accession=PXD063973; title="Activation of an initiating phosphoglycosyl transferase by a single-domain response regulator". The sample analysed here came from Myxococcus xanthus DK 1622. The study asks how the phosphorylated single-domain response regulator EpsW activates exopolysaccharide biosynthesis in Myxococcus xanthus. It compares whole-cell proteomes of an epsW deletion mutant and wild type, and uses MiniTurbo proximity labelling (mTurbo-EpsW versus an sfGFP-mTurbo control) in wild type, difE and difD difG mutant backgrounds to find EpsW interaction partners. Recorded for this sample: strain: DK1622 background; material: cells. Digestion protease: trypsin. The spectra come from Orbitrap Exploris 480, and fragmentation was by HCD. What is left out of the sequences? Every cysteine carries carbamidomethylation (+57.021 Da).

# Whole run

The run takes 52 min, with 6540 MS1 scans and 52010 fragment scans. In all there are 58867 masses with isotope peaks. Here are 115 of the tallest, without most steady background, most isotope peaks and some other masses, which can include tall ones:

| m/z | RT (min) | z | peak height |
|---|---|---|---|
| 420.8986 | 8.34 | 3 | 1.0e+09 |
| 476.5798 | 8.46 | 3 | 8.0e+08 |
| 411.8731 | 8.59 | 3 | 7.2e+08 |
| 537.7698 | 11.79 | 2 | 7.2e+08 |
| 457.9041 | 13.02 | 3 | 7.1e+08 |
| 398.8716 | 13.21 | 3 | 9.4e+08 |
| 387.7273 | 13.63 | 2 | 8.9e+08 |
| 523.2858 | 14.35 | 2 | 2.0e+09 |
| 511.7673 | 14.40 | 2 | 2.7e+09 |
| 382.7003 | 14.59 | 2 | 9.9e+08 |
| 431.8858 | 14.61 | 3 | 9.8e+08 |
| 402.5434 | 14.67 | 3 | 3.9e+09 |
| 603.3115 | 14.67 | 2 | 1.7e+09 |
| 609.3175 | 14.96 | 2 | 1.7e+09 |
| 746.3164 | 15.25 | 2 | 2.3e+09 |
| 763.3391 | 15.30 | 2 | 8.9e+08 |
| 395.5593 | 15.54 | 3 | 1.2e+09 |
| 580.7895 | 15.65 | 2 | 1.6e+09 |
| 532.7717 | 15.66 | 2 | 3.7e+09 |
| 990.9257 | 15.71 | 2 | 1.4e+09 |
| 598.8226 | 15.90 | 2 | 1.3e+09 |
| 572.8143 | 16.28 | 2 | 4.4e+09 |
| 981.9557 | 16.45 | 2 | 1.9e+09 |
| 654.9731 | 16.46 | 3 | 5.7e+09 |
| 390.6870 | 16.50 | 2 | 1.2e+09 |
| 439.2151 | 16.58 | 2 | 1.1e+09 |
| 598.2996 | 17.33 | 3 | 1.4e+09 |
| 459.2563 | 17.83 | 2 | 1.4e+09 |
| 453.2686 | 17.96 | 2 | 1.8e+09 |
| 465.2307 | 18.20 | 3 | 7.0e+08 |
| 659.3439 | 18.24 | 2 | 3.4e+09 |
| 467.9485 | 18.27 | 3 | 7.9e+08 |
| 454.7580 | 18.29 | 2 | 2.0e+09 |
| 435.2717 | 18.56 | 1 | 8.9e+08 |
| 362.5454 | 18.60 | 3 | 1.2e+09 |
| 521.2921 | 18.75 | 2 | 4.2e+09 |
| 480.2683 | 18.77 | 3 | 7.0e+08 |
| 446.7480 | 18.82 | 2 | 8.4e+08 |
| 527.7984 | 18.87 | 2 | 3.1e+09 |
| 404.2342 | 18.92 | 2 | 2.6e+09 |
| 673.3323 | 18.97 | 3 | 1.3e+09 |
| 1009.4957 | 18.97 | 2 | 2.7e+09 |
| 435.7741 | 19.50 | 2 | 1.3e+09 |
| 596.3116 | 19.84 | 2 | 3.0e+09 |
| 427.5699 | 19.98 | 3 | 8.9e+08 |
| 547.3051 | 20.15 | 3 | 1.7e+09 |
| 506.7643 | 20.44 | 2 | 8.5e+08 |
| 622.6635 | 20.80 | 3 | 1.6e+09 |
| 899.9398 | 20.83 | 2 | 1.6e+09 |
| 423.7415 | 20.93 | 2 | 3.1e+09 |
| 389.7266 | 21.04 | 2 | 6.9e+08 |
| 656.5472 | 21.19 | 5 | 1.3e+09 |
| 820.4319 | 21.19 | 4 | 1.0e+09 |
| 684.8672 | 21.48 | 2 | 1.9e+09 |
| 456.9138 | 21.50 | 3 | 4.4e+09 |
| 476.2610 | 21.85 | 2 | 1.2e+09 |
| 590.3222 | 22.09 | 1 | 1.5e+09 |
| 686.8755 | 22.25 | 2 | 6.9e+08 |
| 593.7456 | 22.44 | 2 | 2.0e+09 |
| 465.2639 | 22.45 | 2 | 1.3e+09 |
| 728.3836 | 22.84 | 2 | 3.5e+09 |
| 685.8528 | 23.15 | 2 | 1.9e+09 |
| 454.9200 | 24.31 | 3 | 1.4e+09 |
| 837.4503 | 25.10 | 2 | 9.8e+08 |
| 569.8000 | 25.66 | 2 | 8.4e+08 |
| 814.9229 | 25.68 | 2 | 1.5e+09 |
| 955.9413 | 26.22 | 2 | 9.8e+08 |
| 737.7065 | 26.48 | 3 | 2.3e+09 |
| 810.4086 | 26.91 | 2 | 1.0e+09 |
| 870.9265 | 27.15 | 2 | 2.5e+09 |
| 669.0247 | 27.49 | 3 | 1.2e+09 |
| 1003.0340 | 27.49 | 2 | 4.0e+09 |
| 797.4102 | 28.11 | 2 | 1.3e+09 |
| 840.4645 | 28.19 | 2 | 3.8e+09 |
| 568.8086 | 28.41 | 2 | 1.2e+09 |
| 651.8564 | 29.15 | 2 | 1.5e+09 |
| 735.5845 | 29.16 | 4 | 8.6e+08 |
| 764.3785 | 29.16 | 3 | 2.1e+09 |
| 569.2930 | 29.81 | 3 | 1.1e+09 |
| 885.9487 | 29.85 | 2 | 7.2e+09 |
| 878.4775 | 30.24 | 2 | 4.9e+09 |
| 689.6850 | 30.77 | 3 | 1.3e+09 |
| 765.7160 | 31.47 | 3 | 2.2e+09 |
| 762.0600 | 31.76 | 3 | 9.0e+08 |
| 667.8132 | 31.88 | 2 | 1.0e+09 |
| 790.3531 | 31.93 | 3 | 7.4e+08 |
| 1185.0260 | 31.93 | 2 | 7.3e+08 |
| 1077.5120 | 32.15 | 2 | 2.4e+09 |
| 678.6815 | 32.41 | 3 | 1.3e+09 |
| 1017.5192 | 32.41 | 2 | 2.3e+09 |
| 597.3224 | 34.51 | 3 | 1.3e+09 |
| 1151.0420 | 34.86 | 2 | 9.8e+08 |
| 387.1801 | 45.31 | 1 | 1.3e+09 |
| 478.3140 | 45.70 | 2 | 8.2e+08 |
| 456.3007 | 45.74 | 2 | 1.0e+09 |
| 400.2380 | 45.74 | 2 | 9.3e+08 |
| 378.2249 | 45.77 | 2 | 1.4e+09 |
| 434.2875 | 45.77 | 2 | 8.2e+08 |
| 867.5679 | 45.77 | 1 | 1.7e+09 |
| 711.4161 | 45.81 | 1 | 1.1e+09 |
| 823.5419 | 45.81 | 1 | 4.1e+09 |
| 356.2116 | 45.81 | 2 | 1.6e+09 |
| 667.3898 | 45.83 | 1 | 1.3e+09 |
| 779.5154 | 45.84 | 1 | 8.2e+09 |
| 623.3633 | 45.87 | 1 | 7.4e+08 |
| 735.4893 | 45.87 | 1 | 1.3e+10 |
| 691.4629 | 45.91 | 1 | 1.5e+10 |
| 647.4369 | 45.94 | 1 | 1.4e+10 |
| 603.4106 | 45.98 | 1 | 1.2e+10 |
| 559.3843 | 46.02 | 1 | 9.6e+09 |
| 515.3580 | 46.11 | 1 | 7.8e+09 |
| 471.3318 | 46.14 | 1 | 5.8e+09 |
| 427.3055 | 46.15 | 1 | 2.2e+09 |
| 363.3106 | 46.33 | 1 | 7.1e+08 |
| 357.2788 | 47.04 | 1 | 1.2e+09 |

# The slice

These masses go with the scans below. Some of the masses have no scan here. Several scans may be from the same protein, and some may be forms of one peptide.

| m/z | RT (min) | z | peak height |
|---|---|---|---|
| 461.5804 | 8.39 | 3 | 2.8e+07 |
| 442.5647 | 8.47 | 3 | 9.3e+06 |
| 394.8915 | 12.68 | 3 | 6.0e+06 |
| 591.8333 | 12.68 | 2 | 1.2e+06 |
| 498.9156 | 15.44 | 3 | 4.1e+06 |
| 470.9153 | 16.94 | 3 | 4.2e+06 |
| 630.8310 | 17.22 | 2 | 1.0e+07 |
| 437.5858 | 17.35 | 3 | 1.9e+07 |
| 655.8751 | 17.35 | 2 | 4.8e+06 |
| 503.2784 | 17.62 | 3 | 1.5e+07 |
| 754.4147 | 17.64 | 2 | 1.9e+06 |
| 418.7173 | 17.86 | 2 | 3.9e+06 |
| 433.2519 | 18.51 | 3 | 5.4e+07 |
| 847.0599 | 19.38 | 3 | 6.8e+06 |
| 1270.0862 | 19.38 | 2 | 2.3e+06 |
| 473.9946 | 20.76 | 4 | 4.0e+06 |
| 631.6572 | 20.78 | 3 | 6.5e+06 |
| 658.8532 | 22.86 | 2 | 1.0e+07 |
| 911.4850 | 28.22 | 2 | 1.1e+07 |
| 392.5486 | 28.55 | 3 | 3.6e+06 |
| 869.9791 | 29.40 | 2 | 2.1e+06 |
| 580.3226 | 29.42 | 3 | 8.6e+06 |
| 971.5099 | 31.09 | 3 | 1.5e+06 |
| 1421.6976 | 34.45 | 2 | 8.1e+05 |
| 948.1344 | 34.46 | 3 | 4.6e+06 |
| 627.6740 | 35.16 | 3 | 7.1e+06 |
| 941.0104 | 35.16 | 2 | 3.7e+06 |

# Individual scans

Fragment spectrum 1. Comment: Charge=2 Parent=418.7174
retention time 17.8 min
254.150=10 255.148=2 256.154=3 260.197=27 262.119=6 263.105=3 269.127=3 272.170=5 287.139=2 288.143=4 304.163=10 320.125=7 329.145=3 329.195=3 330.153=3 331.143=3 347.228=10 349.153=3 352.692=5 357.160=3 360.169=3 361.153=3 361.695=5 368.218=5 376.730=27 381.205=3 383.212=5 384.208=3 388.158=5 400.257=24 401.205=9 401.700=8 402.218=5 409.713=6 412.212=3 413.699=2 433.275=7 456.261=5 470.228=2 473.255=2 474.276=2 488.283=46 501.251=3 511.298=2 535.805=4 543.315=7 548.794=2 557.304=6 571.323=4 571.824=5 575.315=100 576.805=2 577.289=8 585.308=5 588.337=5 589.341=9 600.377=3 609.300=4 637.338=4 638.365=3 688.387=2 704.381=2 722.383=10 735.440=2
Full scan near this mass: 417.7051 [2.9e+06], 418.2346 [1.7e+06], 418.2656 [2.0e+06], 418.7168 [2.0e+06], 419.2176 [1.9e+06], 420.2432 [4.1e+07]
Proposed sequence: GGFSALER [probable, 90%]
What each peak is: {"y(5)": 575.32, "y(4)": 488.28, "y(6)": 722.38, "y(2)": 304.16, "int(SALE)": 401.21, "y(5)-H2O": 557.30, "b(3)": 262.12, "precursor-H2O++": 409.71, "y(6)++": 361.70, "y(6)-H2O++": 352.69, "b(4)-H2O": 331.14, "y(7)-H2O++": 381.21, "b(4)": 349.15}

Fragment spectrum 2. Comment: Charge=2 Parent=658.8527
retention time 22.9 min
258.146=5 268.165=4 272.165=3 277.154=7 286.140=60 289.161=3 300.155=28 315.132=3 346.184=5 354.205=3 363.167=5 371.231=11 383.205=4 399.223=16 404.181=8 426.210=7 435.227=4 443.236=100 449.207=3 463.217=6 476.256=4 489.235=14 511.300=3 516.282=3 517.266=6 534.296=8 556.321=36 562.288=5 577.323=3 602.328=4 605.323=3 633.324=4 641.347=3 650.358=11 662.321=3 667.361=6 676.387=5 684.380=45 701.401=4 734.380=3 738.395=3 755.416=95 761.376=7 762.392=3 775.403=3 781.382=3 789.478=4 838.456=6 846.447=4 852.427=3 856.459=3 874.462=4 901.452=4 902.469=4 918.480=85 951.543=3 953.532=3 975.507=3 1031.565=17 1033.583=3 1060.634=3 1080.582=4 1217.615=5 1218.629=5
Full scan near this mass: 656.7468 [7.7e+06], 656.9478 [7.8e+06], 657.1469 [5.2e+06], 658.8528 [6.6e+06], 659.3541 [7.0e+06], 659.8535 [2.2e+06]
Proposed sequence: VGELYAQLPGGGR [confident, 99%]
What each peak is: {"y(5)": 443.24, "y(8)": 755.42, "y(9)": 918.48, "b(3)": 286.14, "y(7)": 684.38, "y(6)": 556.32, "int(GEL)": 300.16, "y(10)": 1031.57, "b(4)": 399.22, "a(4)": 371.23, "a(5)": 534.30, "b(7)": 761.38, "y(5)-NH3": 426.21, "int(LY)": 277.15, "int(GELY)": 463.22, "b(5)": 562.29, "y(4)": 346.18, "a(3)": 258.15, "int(YAQ)": 363.17, "b(6)": 633.32, "b(8)": 874.46, "int(LPG)": 268.17, "y(9)-NH3": 901.45, "y(10)++": 516.28, "y(3)": 289.16, "y(8)-NH3": 738.40, "b(8)-H2O": 856.46}
Looks chimeric with: KSETFSTAADGQTQVEIHVLQGER (4+, m/z 658.58): y(5) 602.33, y(7) 838.46, y(8) 951.54, y(9) 1080.58

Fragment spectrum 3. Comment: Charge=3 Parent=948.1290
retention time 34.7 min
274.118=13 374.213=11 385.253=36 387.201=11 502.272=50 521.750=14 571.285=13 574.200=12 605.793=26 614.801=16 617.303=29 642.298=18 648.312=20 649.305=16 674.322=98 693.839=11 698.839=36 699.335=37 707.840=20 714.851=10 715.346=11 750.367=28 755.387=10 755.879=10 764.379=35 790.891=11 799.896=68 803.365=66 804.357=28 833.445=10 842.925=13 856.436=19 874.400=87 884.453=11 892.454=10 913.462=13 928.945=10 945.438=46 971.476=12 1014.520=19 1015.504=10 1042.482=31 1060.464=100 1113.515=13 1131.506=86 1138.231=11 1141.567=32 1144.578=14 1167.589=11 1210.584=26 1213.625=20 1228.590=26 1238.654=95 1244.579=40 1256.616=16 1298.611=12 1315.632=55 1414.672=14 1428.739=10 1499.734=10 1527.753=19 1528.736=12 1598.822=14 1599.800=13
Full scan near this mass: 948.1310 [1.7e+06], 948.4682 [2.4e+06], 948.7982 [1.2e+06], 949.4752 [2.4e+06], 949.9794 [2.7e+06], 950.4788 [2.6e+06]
Proposed sequence: VNDRYPPEAVSWLALADAAEGN[Deamidated]GAQAR [confident, 98%]
What each peak is: {"y(11)": 1060.46, "y(7)": 674.32, "y(9)": 874.40, "y(12)": 1131.51, "b(14)++": 799.90, "y(8)": 803.37, "y(14)": 1315.63, "y(5)": 502.27, "y(10)": 945.44, "y(13)": 1244.58, "b(12)-NH3++": 699.34, "b(12)-H2O++": 698.84, "b(13)++": 764.38, "b(10)": 1141.57, "b(9)": 1042.48, "y(6)": 617.30, "b(11)": 1228.59, "b(11)-H2O": 1210.58, "b(11)-H2O++": 605.79, "b(12)++": 707.84, "b(5)": 648.31, "b(13)": 1527.75, "b(15)++": 856.44, "b(11)++": 614.80, "y(14)-H2O++": 649.31, "b(9)++": 521.75, "b(14)": 1598.82, "b(12)": 1414.67, "int(SW)": 274.12, "b(10)++": 571.29, "b(8)": 971.48, "y(14)-NH3": 1298.61, "y(3)": 374.21, "int(SWL)": 387.20, "b(14)-H2O++": 790.89, "y(15)++ isotope": 715.35, "b(13)-NH3++": 755.88, "y(15)++": 714.85, "b(13)-H2O++": 755.39}

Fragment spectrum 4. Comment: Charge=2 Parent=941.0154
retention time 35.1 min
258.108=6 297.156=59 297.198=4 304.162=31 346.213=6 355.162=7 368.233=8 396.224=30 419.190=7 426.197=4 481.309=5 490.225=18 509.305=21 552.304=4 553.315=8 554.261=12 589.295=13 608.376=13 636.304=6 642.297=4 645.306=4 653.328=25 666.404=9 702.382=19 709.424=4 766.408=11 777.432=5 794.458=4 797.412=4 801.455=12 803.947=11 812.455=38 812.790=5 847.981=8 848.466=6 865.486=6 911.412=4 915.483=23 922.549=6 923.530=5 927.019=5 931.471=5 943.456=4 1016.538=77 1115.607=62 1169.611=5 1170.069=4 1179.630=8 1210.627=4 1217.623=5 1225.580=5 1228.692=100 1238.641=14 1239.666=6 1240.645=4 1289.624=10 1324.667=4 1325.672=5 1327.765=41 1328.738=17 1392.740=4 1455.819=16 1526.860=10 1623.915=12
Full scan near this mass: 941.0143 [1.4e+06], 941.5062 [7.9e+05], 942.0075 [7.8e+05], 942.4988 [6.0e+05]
Proposed sequence: DAAPAQVLVTNVLVADER [probable, 90%]
What each peak is: {"y(11)": 1228.69, "y(9)": 1016.54, "y(10)": 1115.61, "int(PAQ)": 297.16, "y(12)": 1327.77, "y(15)++": 812.46, "y(2)": 304.16, "int(PAQV)": 396.22, "b(7)": 653.33, "y(8)": 915.48, "y(6)": 702.38, "y(4)": 490.23, "y(13)": 1455.82, "y(5)": 589.30, "int(PAQVLV)": 608.38, "y(15)": 1623.92, "b(6)": 554.26, "y(7)": 801.46, "y(15)-NH3++": 803.95, "b(8)": 766.41, "y(14)": 1526.86, "y(16)++": 847.98, "b(12)": 1179.63, "b(4)": 355.16, "y(3)": 419.19, "b(7)-NH3": 636.30, "b(9)": 865.49, "b(9)-NH3": 848.47, "b(3)": 258.11, "b(5)": 426.20}

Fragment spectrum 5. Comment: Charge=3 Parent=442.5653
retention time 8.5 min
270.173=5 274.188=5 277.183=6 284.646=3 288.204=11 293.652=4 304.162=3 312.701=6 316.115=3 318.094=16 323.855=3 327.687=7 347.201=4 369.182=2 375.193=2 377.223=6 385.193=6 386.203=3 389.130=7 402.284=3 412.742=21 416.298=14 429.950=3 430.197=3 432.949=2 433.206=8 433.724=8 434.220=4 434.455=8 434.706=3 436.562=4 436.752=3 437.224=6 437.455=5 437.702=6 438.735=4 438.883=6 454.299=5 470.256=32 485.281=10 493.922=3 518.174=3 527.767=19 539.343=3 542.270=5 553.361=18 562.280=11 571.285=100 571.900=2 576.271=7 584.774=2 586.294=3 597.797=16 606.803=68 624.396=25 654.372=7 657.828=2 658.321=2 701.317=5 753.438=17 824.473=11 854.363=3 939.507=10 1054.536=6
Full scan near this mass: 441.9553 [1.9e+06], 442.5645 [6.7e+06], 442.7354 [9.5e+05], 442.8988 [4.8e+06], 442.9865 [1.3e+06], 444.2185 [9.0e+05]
Proposed sequence: LASDDAEAHKLR [confident, 99%]
What each peak is: {"y(10)++": 571.29, "y(11)++": 606.80, "y(8)++": 470.26, "y(5)": 624.40, "y(7)++": 412.74, "y(9)++": 527.77, "y(4)": 553.36, "y(6)": 753.44, "int(SDD)": 318.09, "y(11)-H2O++": 597.80, "y(3)": 416.30, "y(7)": 824.47, "y(2)": 288.20, "y(10)-H2O++": 562.28, "y(8)": 939.51, "int(ASDD)": 389.13, "y(6)++": 377.22, "y(9)": 1054.54, "y(5)++": 312.70, "y(4)++": 277.18, "precursor-H2O+++": 436.56, "int(DAE)": 316.12, "b(4)-H2O": 369.18}

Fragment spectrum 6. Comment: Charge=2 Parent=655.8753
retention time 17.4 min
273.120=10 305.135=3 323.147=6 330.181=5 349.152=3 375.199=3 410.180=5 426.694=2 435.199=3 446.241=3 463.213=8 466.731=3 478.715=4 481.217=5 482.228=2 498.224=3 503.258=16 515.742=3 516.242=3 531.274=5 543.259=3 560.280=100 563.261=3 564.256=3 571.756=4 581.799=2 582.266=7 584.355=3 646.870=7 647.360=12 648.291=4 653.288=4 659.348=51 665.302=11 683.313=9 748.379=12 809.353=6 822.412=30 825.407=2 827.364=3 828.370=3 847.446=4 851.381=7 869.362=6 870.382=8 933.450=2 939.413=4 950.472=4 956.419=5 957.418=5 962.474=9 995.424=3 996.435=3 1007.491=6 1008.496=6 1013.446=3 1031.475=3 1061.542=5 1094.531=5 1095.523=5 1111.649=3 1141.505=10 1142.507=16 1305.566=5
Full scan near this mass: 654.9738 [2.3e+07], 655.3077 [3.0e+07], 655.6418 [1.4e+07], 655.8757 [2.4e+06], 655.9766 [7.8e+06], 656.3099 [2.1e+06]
Proposed sequence: QALEALERPGVK [possible, 60%]
What each peak is: {"precursor-NH3++": 647.36, "precursor-H2O++": 646.87, "y(10)": 1111.65}
Looks chimeric with: NAHSATTWSGQYVGGAEAR (3+, m/z 654.97): b(3) 323.15, y(3) 375.20, b(4) 410.18, b(5) 481.22, y(5) 503.26, y(6) 560.28, b(6) 582.27, y(7) 659.35, b(7) 683.31, y(8) 822.41, y(9) 950.47, b(9) 956.42, y(10) 1007.49, b(10) 1013.45, b(11) 1141.51

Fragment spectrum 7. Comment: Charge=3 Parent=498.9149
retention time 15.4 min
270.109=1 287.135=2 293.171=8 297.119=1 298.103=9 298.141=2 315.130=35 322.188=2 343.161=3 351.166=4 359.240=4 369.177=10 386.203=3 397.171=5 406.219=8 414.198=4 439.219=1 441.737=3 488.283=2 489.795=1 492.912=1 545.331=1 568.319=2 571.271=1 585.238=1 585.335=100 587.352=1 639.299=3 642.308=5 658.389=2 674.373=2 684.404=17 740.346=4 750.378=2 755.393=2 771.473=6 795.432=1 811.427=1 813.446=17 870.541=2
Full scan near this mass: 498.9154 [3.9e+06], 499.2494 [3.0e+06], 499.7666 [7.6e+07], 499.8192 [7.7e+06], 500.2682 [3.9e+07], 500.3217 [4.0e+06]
Proposed sequence: KPDTEALTAEYEK [probable, 90%]
What each peak is: {"b(6)": 642.31, "y(6)": 740.35, "y(5)": 639.30, "b(7)": 755.39, "precursor-H2O+++": 492.91, "b(5)": 571.27, "y(3)": 439.22}
Looks chimeric with: ANEVPEAIR (2+, m/z 499.77): b(3) 315.13, y(3) 359.24, b(4) 414.20, y(4) 488.28, y(5) 585.34, y(6) 684.40, y(7) 813.45

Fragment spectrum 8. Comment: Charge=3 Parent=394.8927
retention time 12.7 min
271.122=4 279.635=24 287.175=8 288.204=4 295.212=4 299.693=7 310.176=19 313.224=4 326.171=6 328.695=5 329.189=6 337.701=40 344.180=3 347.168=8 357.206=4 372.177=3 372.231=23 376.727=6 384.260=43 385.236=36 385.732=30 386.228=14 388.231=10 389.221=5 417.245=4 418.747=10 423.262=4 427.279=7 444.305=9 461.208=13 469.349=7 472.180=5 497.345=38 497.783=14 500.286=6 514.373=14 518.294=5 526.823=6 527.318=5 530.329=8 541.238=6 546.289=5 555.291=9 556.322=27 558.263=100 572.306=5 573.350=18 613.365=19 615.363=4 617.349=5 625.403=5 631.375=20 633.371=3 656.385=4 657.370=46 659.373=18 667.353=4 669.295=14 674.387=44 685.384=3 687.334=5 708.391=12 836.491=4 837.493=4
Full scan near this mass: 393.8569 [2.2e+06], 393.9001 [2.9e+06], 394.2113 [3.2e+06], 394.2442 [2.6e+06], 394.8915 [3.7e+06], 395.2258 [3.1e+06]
Proposed sequence: KALALQPNDGR [confident, 98%]
What each peak is: {"y(5)": 558.26, "b(4)": 384.26, "b(5)": 497.35, "y(5)++": 279.64, "y(6)-NH3": 669.30, "y(4)": 461.21, "y(3)": 347.17, "a(5)": 469.35, "y(5)-NH3": 541.24, "b(6)": 625.40, "y(5)-NH3++": 271.12, "b(3)": 313.22, "b(3)-H2O": 295.21}

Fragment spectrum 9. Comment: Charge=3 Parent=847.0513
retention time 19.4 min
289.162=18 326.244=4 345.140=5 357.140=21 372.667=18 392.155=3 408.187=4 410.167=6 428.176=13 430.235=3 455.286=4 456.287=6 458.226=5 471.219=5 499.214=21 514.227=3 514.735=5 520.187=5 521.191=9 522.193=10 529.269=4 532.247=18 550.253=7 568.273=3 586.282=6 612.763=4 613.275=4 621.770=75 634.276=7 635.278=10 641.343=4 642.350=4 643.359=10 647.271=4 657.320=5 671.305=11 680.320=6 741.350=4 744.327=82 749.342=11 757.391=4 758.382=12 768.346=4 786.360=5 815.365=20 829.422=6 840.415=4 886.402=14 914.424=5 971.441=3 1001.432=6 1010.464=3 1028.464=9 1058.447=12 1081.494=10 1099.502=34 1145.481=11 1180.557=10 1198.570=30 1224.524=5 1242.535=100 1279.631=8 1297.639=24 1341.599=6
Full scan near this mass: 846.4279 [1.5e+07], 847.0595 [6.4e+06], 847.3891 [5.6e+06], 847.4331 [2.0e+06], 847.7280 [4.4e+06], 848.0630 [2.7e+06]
Proposed sequence: AGTDIGAAEQGGAVVPSGDAAPDGADGGR [probable, 90%]
What each peak is: {"y(14)": 1242.54, "y(8)": 744.33, "y(14)++": 621.77, "b(13)": 1099.50, "b(14)": 1198.57, "b(15)": 1297.64, "int(PSGDAA)": 499.21, "int(PSGD)": 357.14, "y(9)": 815.37, "y(6)": 532.25, "y(8)++": 372.67, "y(3)": 289.16, "y(10)": 886.40, "int(PSGDA)": 428.18, "y(12)": 1058.45, "y(13)": 1145.48, "y(15)++": 671.31, "b(14)-H2O": 1180.56, "b(13)-H2O": 1081.49, "b(12)": 1028.46, "b(15)-H2O": 1279.63, "b(7)": 586.28, "y(15)": 1341.60, "y(11)": 1001.43, "b(4)": 345.14, "b(10)": 914.42, "b(5)": 458.23, "y(14)-H2O": 1224.52, "b(9)": 786.36, "b(8)": 657.32, "y(14)-H2O++": 612.76, "y(7)": 647.27, "y(9)++": 408.19, "b(9)-H2O": 768.35, "b(11)": 971.44, "b(7)-H2O": 568.27}

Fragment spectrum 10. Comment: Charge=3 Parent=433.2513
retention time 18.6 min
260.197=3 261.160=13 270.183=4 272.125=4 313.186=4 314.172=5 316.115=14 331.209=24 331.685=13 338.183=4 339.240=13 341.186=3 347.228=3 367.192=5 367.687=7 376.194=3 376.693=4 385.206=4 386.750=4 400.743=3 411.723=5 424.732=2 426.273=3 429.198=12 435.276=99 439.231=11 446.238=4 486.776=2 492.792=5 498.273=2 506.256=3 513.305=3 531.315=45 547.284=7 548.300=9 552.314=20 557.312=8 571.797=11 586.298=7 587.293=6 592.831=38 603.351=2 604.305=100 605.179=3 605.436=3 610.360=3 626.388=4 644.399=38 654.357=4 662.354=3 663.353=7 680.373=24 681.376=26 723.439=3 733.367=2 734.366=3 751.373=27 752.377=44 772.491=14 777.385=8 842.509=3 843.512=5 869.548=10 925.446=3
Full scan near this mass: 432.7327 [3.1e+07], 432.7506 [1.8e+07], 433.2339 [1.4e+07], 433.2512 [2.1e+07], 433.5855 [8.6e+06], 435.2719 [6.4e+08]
Proposed sequence: LAEDPKLPSSLK [confident, 99%]
What each peak is: {"y(8)++": 435.28, "y(5)": 531.32, "y(6)": 644.40, "y(11)++": 592.83, "int(AED)": 316.12, "y(7)": 772.49, "int(PKL)": 339.24, "b(4)": 429.20, "y(8)": 869.55, "y(10)++": 557.31, "b(3)": 314.17, "y(9)++": 492.79, "y(7)++": 386.75, "int(LPSS)": 385.21, "int(PSS)": 272.13, "y(6)-H2O": 626.39, "int(PKLPSS)": 610.36, "y(2)": 260.20, "y(8)-H2O++": 426.27, "y(3)": 347.23, "y(5)-H2O": 513.31}
Looks chimeric with: LFGTDGVR (2+, m/z 432.73): b(2) 261.16, y(3) 331.21, y(4) 446.24, y(5) 547.28, y(6) 604.31, y(7) 751.37

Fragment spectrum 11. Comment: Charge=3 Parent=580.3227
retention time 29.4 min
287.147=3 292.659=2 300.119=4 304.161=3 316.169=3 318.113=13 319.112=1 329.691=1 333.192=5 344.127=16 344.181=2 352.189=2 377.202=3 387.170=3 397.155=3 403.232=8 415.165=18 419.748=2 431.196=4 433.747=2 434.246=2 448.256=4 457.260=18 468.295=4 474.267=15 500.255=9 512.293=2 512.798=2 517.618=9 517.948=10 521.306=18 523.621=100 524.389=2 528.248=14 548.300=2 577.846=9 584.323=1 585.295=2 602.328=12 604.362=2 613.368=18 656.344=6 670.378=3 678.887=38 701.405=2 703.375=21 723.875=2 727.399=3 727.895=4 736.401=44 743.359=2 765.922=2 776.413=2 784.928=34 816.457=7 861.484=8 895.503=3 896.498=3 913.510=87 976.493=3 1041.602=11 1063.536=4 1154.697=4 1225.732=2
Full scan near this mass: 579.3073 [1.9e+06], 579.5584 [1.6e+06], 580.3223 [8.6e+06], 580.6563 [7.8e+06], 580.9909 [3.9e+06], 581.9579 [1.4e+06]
Proposed sequence: GLPDMALKPLTQAVER [confident, 99%]
What each peak is: {"y(14)+++": 523.62, "y(8)": 913.51, "y(13)++": 736.40, "y(12)++": 678.89, "y(14)++": 784.93, "y(6)": 703.38, "y(8)++": 457.26, "int(PDMA)": 415.17, "y(11)++": 613.37, "y(9)++": 521.31, "int(PDM)": 344.13, "y(4)": 474.27, "int(PDMAL)": 528.25, "int(DMA)": 318.11, "y(5)": 602.33, "y(9)": 1041.60, "y(10)++": 577.85, "y(3)": 403.23, "y(7)": 816.46, "int(PDMALK)": 656.34, "y(13)-NH3++": 727.90, "int(DMAL)": 431.20, "y(8)-H2O++": 448.26, "y(10)": 1154.70, "int(MAL)": 316.17, "y(12)-NH3++": 670.38, "y(13)-H2O++": 727.40, "y(2)": 304.16, "y(8)-H2O isotope": 896.50, "y(8)-H2O": 895.50, "y(9)-NH3++": 512.80, "y(9)-H2O++": 512.29, "y(5)-H2O++": 292.66, "y(5)-NH3": 585.30, "y(11)": 1225.73, "y(6)++": 352.19, "y(11)-H2O++": 604.36, "y(14)-NH3++": 776.41, "y(5)-H2O": 584.32}

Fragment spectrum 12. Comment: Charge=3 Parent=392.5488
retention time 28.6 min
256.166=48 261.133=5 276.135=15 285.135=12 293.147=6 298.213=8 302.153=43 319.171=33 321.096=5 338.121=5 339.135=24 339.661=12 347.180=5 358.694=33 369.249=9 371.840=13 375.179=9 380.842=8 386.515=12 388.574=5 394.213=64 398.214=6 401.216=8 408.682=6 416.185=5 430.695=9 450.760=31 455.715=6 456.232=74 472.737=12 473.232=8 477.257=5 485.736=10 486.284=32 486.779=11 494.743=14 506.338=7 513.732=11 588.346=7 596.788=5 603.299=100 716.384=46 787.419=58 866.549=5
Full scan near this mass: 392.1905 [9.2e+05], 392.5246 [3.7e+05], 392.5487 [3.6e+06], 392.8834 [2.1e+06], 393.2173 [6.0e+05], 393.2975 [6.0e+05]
Proposed sequence: GFALALFHSGR [confident, 99%]
What each peak is: {"y(5)": 603.30, "y(4)": 456.23, "y(7)++": 394.21, "y(7)": 787.42, "int(ALA)": 256.17, "y(6)": 716.38, "y(5)++": 302.15, "y(6)++": 358.69, "y(3)": 319.17, "y(8)++": 450.76, "b(3)": 276.14, "int(FH)": 285.14, "int(ALAL)": 369.25, "int(LAL)": 298.21, "y(5)-H2O++": 293.15}

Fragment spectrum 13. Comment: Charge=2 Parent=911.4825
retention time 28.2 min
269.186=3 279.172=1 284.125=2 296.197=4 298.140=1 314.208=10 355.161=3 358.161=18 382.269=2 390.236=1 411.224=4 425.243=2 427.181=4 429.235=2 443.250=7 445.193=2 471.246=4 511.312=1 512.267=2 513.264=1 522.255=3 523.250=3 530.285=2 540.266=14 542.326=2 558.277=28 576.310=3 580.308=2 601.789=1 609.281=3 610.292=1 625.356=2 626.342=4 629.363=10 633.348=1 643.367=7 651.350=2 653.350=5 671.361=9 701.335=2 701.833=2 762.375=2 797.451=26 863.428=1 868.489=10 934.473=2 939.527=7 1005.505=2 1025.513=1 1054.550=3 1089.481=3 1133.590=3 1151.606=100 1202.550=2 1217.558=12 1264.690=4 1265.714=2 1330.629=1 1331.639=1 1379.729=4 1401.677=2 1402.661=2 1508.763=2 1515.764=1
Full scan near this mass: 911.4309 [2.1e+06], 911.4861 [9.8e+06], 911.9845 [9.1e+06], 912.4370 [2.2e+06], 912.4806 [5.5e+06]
Proposed sequence: SLLEDIPDAAPAPAATAAK [confident, 99%]
What each peak is: {"y(13)": 1151.61, "b(5)": 558.28, "y(9)": 797.45, "int(LED)": 358.16, "b(5)-H2O": 540.27, "y(7)": 629.36, "b(3)": 314.21, "y(10)": 868.49, "b(6)": 671.36, "b(4)": 443.25, "a(6)": 643.37, "y(11)": 939.53, "b(6)-H2O": 653.35, "b(3)-H2O": 296.20, "int(LLED)": 471.25, "y(15)": 1379.73, "y(14)": 1264.69, "y(13)++": 576.31, "y(12)": 1054.55, "int(PDAA)": 355.16, "int(PDAAPA)": 523.25, "y(13)-H2O": 1133.59, "int(PDA)": 284.13, "a(5)": 530.29, "b(4)-H2O": 425.24, "y(16)": 1508.76, "b(10)": 1025.51, "b(16)-H2O": 1515.76, "y(4)": 390.24}

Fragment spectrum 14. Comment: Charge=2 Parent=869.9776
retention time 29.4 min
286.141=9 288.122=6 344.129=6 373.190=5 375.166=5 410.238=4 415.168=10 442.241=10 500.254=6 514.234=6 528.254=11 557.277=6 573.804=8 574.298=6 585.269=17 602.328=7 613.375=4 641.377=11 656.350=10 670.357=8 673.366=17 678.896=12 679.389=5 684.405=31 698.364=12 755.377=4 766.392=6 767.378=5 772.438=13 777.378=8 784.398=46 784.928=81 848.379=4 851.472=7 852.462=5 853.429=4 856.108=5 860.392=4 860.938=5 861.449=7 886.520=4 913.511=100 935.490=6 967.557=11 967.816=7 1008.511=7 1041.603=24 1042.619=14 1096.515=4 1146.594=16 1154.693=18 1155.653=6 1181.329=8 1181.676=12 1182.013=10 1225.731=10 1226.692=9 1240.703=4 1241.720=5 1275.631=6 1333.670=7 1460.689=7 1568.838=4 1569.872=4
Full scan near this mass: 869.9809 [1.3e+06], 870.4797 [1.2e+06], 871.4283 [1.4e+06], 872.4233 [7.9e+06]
Same neutral mass as scan 11, in a different charge state and at about the same time. Recurring here: scan 11's y(5), y(8), y(9), y(10), y(11), y(11)++, y(12)++ and y(14)++.
Proposed sequence: GLPDMALKPLTQAVER [probable, 90%]
What each peak is: {"y(8)": 913.51, "y(14)++": 784.93, "y(9)": 1041.60, "y(10)": 1154.69, "b(6)": 585.27, "b(7)": 698.36, "y(12)++": 678.90, "int(PDMAL)": 528.25, "y(11)": 1225.73, "int(PDMA)": 415.17, "int(PDMALK)": 656.35, "a(7)": 670.36, "y(5)": 602.33, "b(5)": 514.23, "int(PDM)": 344.13, "a(6)": 557.28, "y(11)++": 613.38, "y(14)": 1568.84}

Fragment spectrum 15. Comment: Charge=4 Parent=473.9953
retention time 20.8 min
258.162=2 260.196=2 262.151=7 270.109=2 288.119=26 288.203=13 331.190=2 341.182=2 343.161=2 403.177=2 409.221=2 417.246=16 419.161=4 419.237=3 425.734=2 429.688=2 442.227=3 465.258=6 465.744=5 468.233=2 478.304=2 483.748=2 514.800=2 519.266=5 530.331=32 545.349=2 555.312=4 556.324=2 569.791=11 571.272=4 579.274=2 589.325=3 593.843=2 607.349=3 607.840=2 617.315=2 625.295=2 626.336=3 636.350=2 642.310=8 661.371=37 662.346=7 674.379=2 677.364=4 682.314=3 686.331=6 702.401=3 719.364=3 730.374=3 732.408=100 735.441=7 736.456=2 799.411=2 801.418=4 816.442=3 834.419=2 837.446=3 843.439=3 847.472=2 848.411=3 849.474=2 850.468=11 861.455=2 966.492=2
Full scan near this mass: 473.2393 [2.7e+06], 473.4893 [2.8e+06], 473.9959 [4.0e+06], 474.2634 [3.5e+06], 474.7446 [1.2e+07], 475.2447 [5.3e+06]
Relative to scan 7, the neutral mass is about 398.23 Da heavier. Recurring here: that scan's b(5) and b(6). Shifted by that mass: that scan's y(3) to 837.45 (y(6) here).
Proposed sequence: KPDTEALTAEYEKELR [confident, 99%]
What each peak is: {"y(3)": 417.25, "y(2)": 288.20, "y(9)++": 569.79, "b(6)": 642.31, "y(8)++": 519.27, "b(5)": 571.27, "y(10)++": 626.34, "y(6)": 837.45, "b(4)": 442.23, "y(7)++": 483.75, "b(3)": 341.18, "y(14)++": 834.42, "y(7)": 966.49, "y(5)": 674.38}

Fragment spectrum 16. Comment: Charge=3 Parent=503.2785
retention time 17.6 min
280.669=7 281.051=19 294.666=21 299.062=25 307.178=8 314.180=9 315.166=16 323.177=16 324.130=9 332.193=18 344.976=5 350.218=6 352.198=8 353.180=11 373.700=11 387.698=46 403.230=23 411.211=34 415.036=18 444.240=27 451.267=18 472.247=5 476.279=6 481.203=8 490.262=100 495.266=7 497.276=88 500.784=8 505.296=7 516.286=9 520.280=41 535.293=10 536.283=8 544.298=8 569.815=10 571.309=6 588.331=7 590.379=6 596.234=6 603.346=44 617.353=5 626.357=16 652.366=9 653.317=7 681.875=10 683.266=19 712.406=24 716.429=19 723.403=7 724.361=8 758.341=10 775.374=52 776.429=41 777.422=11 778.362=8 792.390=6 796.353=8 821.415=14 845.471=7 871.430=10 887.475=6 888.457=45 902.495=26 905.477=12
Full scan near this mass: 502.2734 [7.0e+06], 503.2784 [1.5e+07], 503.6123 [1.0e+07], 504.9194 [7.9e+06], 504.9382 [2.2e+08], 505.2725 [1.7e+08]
Proposed sequence: QQLVHGELLSAQGK [confident, 99%]
What each peak is: {"y(5)": 490.26, "precursor-H2O+++": 497.28, "b(7)-NH3": 775.37, "b(7)-H2O++": 387.70, "b(8)-NH3": 888.46, "y(6)": 603.35, "y(10)++": 520.28, "b(8)-H2O++": 444.24, "y(9)": 902.50, "y(4)": 403.23, "b(5)-H2O++": 294.67, "y(7)": 716.43, "b(4)-H2O": 451.27, "y(3)": 332.19, "y(3)-NH3": 315.17, "y(12)++": 626.36, "b(6)-H2O++": 323.18, "b(8)": 905.48, "b(3)-NH3": 353.18, "y(11)++": 569.82, "y(13)-NH3++": 681.88, "int(HGE)": 324.13, "y(3)-H2O": 314.18, "b(10)-H2O++": 544.30, "b(9)-H2O++": 500.78, "b(3)-H2O": 352.20, "y(8)": 845.47, "b(5)-H2O": 588.33, "int(LVH)": 350.22, "b(8)-H2O": 887.48, "y(5)-H2O": 472.25, "y(12)-H2O++": 617.35}

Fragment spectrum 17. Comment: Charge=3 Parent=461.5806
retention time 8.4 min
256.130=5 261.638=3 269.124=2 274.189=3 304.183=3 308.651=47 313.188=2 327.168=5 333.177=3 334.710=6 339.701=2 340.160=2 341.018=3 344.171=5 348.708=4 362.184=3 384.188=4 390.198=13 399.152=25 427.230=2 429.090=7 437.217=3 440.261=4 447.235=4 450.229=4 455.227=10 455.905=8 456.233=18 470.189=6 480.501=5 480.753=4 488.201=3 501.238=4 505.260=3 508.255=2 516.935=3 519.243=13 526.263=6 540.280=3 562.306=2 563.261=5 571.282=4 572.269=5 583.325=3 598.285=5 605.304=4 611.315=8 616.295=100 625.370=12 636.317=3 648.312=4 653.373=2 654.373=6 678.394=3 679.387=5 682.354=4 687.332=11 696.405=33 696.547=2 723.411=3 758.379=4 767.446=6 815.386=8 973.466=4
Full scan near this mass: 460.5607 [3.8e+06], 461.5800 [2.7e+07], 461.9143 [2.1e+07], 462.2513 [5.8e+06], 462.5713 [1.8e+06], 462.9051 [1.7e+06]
Proposed sequence: LKPASAGAAPEGDAK [confident, 99%]
What each peak is: {"y(6)": 616.30, "y(6)++": 308.65, "b(8)": 696.41, "int(PEGD)": 399.15, "y(5)": 519.24, "y(4)": 390.20, "b(7)": 625.37, "y(7)": 687.33, "int(PASAGA)": 455.23, "precursor-NH3+++": 455.91, "y(9)": 815.39, "int(PEGDA)": 470.19, "b(9)": 767.45, "y(7)++": 344.17, "int(PAS)": 256.13, "b(8)-NH3": 679.39, "int(PASA)": 327.17, "y(6)-H2O": 598.29, "y(11)": 973.47, "y(8)": 758.38, "b(8)++": 348.71, "y(13)++": 571.28, "int(PASAG)": 384.19, "y(5)-H2O": 501.24, "b(8)-H2O": 678.39, "y(3)": 333.18, "b(7)-H2O++": 304.18, "b(7)++": 313.19, "b(8)-H2O++": 339.70}

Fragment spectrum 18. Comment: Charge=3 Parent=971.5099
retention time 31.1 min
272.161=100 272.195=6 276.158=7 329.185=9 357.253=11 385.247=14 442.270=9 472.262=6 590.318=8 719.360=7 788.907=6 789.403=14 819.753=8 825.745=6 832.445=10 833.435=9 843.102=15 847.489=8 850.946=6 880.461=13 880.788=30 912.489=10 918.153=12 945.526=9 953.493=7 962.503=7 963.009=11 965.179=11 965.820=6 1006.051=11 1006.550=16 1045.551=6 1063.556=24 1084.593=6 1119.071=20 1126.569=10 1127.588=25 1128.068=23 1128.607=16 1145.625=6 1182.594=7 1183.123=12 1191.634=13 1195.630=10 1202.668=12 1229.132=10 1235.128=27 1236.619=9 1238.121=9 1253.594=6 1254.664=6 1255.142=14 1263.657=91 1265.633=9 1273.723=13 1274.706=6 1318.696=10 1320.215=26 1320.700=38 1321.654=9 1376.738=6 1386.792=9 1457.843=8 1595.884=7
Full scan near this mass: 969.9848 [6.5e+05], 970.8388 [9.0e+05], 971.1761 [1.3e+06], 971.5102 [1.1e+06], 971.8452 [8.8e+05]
Proposed sequence: SALLGSQQDSTEVHALAGSLLLEAKDEK with an M+2 precursor [confident, 99%]
What each peak is: {"b(3)": 272.16, "y(24)++": 1263.66, "y(25)+++ isotope": 880.79, "y(23)++": 1235.13, "y(21)++": 1127.59, "y(20)++": 1063.56, "y(21)-NH3++": 1119.07, "y(10)-NH3": 1128.61, "y(19)++ isotope": 1006.55, "b(4)": 385.25, "y(24)-NH3++": 1255.14, "y(25)+++": 880.46, "y(12)": 1273.72, "y(22)++": 1191.63, "y(22)-NH3++": 1183.12, "y(11)": 1202.67, "y(26)+++": 918.15, "precursor-NH3+++": 965.18, "a(4)": 357.25, "y(19)++": 1006.05, "y(7)": 832.45, "y(8)": 945.53, "int(EAK)": 329.19, "b(5)": 442.27, "y(13)": 1386.79, "y(16)++": 847.49, "y(14)": 1457.84, "y(5)": 590.32, "y(6)": 719.36, "y(22)-H2O++": 1182.59, "y(2)": 276.16, "y(26)++": 1376.74, "y(24)-H2O++": 1254.66, "y(10)": 1145.63}

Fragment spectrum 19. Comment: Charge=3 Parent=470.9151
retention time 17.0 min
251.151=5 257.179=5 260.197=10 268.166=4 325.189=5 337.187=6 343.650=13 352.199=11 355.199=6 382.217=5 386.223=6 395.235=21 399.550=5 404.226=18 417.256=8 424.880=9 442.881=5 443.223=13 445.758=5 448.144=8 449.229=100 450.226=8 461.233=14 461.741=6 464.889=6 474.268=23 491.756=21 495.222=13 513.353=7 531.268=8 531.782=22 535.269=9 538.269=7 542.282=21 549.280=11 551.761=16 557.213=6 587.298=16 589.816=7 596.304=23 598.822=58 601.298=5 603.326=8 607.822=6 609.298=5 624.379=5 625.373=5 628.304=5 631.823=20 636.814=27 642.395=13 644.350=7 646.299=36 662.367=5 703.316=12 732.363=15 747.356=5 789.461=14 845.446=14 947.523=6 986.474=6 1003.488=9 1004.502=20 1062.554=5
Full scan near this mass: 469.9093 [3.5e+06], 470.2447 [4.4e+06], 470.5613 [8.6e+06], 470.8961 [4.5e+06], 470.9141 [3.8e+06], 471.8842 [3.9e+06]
Proposed sequence: DVLTHLEADGGRK [confident, 99%]
What each peak is: {"y(11)++": 598.82, "y(10)++": 542.28, "y(9)++": 491.76, "y(7)": 732.36, "y(8)": 845.45, "y(6)": 603.33, "y(4)": 417.26, "y(11)-H2O++": 589.82, "y(11)+++": 399.55}
Looks chimeric with: M[Oxidation]AEDGTFERLPK (3+, m/z 470.56): y(4) 513.35, y(5) 642.40, y(6) 789.46, y(9) 1062.55

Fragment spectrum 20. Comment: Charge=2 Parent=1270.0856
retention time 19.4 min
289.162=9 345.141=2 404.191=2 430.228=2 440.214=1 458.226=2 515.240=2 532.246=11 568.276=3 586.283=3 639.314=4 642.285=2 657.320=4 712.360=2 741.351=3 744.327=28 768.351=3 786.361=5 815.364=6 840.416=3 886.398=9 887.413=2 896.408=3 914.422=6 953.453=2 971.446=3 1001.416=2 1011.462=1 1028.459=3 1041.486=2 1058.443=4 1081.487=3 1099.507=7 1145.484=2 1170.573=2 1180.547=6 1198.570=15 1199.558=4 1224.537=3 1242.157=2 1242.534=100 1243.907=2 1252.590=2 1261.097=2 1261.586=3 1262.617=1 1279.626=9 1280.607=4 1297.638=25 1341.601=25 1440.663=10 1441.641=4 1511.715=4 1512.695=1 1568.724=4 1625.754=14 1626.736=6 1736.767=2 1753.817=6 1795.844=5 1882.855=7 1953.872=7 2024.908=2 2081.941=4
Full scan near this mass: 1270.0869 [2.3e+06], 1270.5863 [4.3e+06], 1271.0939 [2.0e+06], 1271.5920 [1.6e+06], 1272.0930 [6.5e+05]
Same neutral mass as scan 9, in a different charge state and at about the same time. The peaks in common include scan 9's y(8), y(9), y(10), y(11), y(12), y(13), y(14) and y(15).
Proposed sequence: AGTDIGAAEQGGAVVPSGDAAPDGADGGR [confident, 99%]
What each peak is: {"y(14)": 1242.53, "y(8)": 744.33, "y(15)": 1341.60, "b(15)": 1297.64, "b(14)": 1198.57, "y(19)": 1625.75, "y(6)": 532.25, "y(16)": 1440.66, "y(3)": 289.16, "b(15)-H2O": 1279.63, "y(10)": 886.40, "y(21)": 1882.86, "y(22)": 1953.87, "b(13)": 1099.51, "b(10)": 914.42, "b(14)-H2O": 1180.55, "y(20)": 1753.82, "y(9)": 815.36, "b(21)": 1795.84, "b(9)": 786.36, "b(8)": 657.32, "y(18)": 1568.72, "y(17)": 1511.72, "y(24)": 2081.94, "b(15)-NH3": 1280.61, "y(12)": 1058.44, "b(8)-H2O": 639.31, "b(7)": 586.28, "y(14)-H2O": 1224.54, "b(12)": 1028.46, "b(7)-H2O": 568.28, "b(13)-H2O": 1081.49, "precursor-NH3++": 1261.59, "b(11)": 971.45, "b(9)-H2O": 768.35, "b(10)-H2O": 896.41, "y(4)": 404.19, "b(4)": 345.14, "y(20)-NH3": 1736.77, "a(5)": 430.23, "y(13)": 1145.48, "y(23)": 2024.91, "b(5)": 458.23, "a(14)": 1170.57, "y(24)++": 1041.49, "b(6)": 515.24, "y(11)": 1001.42, "precursor-H2O++": 1261.10, "b(5)-H2O": 440.21}

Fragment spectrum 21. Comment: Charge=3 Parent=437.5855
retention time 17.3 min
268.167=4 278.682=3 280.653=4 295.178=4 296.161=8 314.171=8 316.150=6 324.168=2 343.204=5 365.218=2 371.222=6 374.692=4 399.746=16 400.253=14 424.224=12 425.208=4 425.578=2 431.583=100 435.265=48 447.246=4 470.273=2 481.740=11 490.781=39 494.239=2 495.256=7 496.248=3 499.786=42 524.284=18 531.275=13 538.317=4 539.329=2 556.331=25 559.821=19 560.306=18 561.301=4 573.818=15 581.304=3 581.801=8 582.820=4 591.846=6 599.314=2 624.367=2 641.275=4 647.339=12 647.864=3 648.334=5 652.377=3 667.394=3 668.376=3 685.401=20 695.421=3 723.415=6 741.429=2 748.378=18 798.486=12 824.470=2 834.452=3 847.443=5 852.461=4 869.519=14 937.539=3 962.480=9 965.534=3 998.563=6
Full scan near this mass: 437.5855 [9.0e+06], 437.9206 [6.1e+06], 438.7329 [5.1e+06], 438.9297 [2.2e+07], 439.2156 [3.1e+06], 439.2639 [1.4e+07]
Proposed sequence: QALEALERPGVK [confident, 99%]
What each peak is: {"precursor-H2O+++": 431.58, "y(8)++": 435.27, "y(9)++": 499.79, "y(9)-H2O++": 490.78, "y(10)++": 556.33, "y(6)": 685.40, "b(10)-H2O++": 524.28, "y(7)++": 399.75, "b(11)-H2O++": 573.82, "y(4)": 400.25, "y(8)": 869.52, "y(7)": 798.49, "b(4)-H2O": 424.22, "int(ALE)": 314.17, "b(3)-NH3": 296.16, "b(5)-H2O": 495.26, "y(10)+++": 371.22, "y(11)++": 591.85, "y(9)": 998.56, "y(6)++": 343.20, "b(8)-H2O++": 447.25, "b(11)++": 582.82, "b(4)-NH3": 425.21, "b(3)-H2O": 295.18, "b(5)-NH3": 496.25, "y(5)++": 278.68, "y(6)-H2O": 667.39, "y(6)-NH3": 668.38, "y(5)-NH3": 539.33, "int(ALER)": 470.27}

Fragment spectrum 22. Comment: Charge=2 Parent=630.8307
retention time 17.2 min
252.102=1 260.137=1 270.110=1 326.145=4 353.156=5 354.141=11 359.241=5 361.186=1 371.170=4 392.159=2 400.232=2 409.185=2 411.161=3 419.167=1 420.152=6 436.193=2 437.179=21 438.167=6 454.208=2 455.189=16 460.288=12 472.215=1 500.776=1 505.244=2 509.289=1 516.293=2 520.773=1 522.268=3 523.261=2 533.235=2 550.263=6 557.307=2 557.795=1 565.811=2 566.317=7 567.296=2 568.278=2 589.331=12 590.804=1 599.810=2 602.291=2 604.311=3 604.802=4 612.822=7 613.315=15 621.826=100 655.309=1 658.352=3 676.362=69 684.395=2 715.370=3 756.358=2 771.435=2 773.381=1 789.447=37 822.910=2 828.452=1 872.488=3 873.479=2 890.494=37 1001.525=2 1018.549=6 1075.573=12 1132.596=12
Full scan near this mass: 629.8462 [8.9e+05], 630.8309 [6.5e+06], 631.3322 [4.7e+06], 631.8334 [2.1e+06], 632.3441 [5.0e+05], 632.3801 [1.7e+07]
Proposed sequence: QGGQTLSETLAR [confident, 99%]
What each peak is: {"precursor-H2O++": 621.83, "y(6)": 676.36, "y(8)": 890.49, "y(7)": 789.45, "b(5)-NH3": 455.19, "y(4)": 460.29, "y(5)": 589.33, "y(10)": 1075.57, "y(11)": 1132.60, "b(4)-NH3": 354.14, "y(9)": 1018.55, "y(3)": 359.24, "b(4)-H2O": 353.16, "b(4)": 371.17, "y(8)-H2O": 872.49, "y(6)-H2O": 658.35, "b(5)-H2O": 454.21, "b(6)-NH3": 568.28, "y(9)-NH3": 1001.53, "y(7)-H2O": 771.44, "y(9)-H2O++": 500.78, "b(5)": 472.22, "y(11)-H2O++": 557.80, "b(7)-NH3": 655.31}

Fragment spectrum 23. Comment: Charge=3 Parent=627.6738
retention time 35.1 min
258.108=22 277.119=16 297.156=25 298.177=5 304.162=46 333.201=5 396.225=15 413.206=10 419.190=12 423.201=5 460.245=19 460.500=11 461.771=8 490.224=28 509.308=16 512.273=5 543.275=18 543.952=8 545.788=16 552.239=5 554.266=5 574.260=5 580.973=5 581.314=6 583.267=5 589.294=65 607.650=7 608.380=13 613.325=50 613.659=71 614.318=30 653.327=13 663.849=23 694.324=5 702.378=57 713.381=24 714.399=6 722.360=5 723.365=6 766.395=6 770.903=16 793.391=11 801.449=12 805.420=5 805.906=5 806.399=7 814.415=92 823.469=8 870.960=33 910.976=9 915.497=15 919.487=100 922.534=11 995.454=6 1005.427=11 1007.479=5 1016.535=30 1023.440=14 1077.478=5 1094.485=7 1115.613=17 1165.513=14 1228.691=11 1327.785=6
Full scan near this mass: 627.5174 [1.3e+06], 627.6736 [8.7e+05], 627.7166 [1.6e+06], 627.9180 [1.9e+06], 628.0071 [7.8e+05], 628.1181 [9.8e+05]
The same neutral mass as scan 4, in a different charge state and at about the same time. The peaks in common include scan 4's y(4), y(5), y(6), y(7), y(8), y(9), y(10) and y(11).
Proposed sequence: DAAPAQVLVTNVLVADER [confident, 99%]
What each peak is: {"y(5)": 589.29, "y(6)": 702.38, "y(2)": 304.16, "y(9)": 1016.54, "y(4)": 490.22, "int(PAQ)": 297.16, "b(3)": 258.11, "y(10)": 1115.61, "int(PAQVL)": 509.31, "y(8)": 915.50, "int(PAQV)": 396.23, "int(PAQVLV)": 608.38, "b(7)": 653.33, "y(7)": 801.45, "y(3)": 419.19, "y(11)": 1228.69, "b(6)": 554.27}

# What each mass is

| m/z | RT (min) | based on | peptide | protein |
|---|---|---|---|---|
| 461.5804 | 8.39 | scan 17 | LKPASAGAAPEGDAK | TPR domain protein (Q1DAY7) |
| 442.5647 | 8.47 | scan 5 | LASDDAEAHKLR | TPR domain protein (Q1DAY7) |
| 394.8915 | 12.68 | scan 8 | KALALQPNDGR | TPR domain protein (Q1DAY7) |
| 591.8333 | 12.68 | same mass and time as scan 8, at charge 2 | KALALQPNDGR | TPR domain protein (Q1DAY7) |
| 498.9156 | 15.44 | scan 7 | KPDTEALTAEYEK | TPR domain protein (Q1DAY7) |
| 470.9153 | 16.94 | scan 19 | DVLTHLEADGGRK | TPR domain protein (Q1DAY7) |
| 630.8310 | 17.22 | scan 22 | QGGQTLSETLAR | TPR domain protein (Q1DAY7) |
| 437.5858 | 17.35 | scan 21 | QALEALERPGVK | TPR domain protein (Q1DAY7) |
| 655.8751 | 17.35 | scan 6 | QALEALERPGVK (uncertain) | TPR domain protein (Q1DAY7), if the peptide is right |
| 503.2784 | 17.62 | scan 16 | QQLVHGELLSAQGK | TPR domain protein (Q1DAY7) |
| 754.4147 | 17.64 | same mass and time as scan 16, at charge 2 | QQLVHGELLSAQGK | TPR domain protein (Q1DAY7) |
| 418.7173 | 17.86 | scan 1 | GGFSALER | TPR domain protein (Q1DAY7) |
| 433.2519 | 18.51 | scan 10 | LAEDPKLPSSLK | TPR domain protein (Q1DAY7) |
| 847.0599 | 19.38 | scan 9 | AGTDIGAAEQGGAVVPSGDAAPDGADGGR | TPR domain protein (Q1DAY7) |
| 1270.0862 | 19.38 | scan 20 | AGTDIGAAEQGGAVVPSGDAAPDGADGGR | TPR domain protein (Q1DAY7) |
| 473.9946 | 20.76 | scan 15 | KPDTEALTAEYEKELR | TPR domain protein (Q1DAY7) |
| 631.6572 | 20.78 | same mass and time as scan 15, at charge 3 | KPDTEALTAEYEKELR | TPR domain protein (Q1DAY7) |
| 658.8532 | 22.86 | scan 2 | VGELYAQLPGGGR | TPR domain protein (Q1DAY7) |
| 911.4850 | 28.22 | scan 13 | SLLEDIPDAAPAPAATAAK | TPR domain protein (Q1DAY7) |
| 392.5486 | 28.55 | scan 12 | GFALALFHSGR | TPR domain protein (Q1DAY7) |
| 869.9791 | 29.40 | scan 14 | GLPDMALKPLTQAVER | TPR domain protein (Q1DAY7) |
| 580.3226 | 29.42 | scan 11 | GLPDMALKPLTQAVER | TPR domain protein (Q1DAY7) |
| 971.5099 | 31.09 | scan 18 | SALLGSQQDSTEVHALAGSLLLEAKDEK with an M+2 precursor | TPR domain protein (Q1DAY7) |
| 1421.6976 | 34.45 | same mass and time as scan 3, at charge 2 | VNDRYPPEAVSWLALADAAEGN[Deamidated]GAQAR | TPR domain protein (Q1DAY7) |
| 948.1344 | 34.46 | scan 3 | VNDRYPPEAVSWLALADAAEGN[Deamidated]GAQAR | TPR domain protein (Q1DAY7) |
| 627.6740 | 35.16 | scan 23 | DAAPAQVLVTNVLVADER | TPR domain protein (Q1DAY7) |
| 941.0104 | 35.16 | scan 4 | DAAPAQVLVTNVLVADER | TPR domain protein (Q1DAY7) |

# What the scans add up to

- Scans 1, 2, 3, 4, 5, 7, 8, 9, 10, 11, 12, 13, 14, 15, 16, 17, 18, 19, 20, 21, 22 and 23: 19 peptides of TPR domain protein (MXAN_1948, Q1DAY7). These scans cover residues 298-308, 377-391, 422-450, 598-616, 621-636, 680-691, 748-777, 784-811, 889-900, 903-916, 986-998, 1025-1051, 1113-1128, 1172-1182, 1196-1207, 1219-1226 and 1273-1285 of its 1426 residues. Scan 6 may belong here too.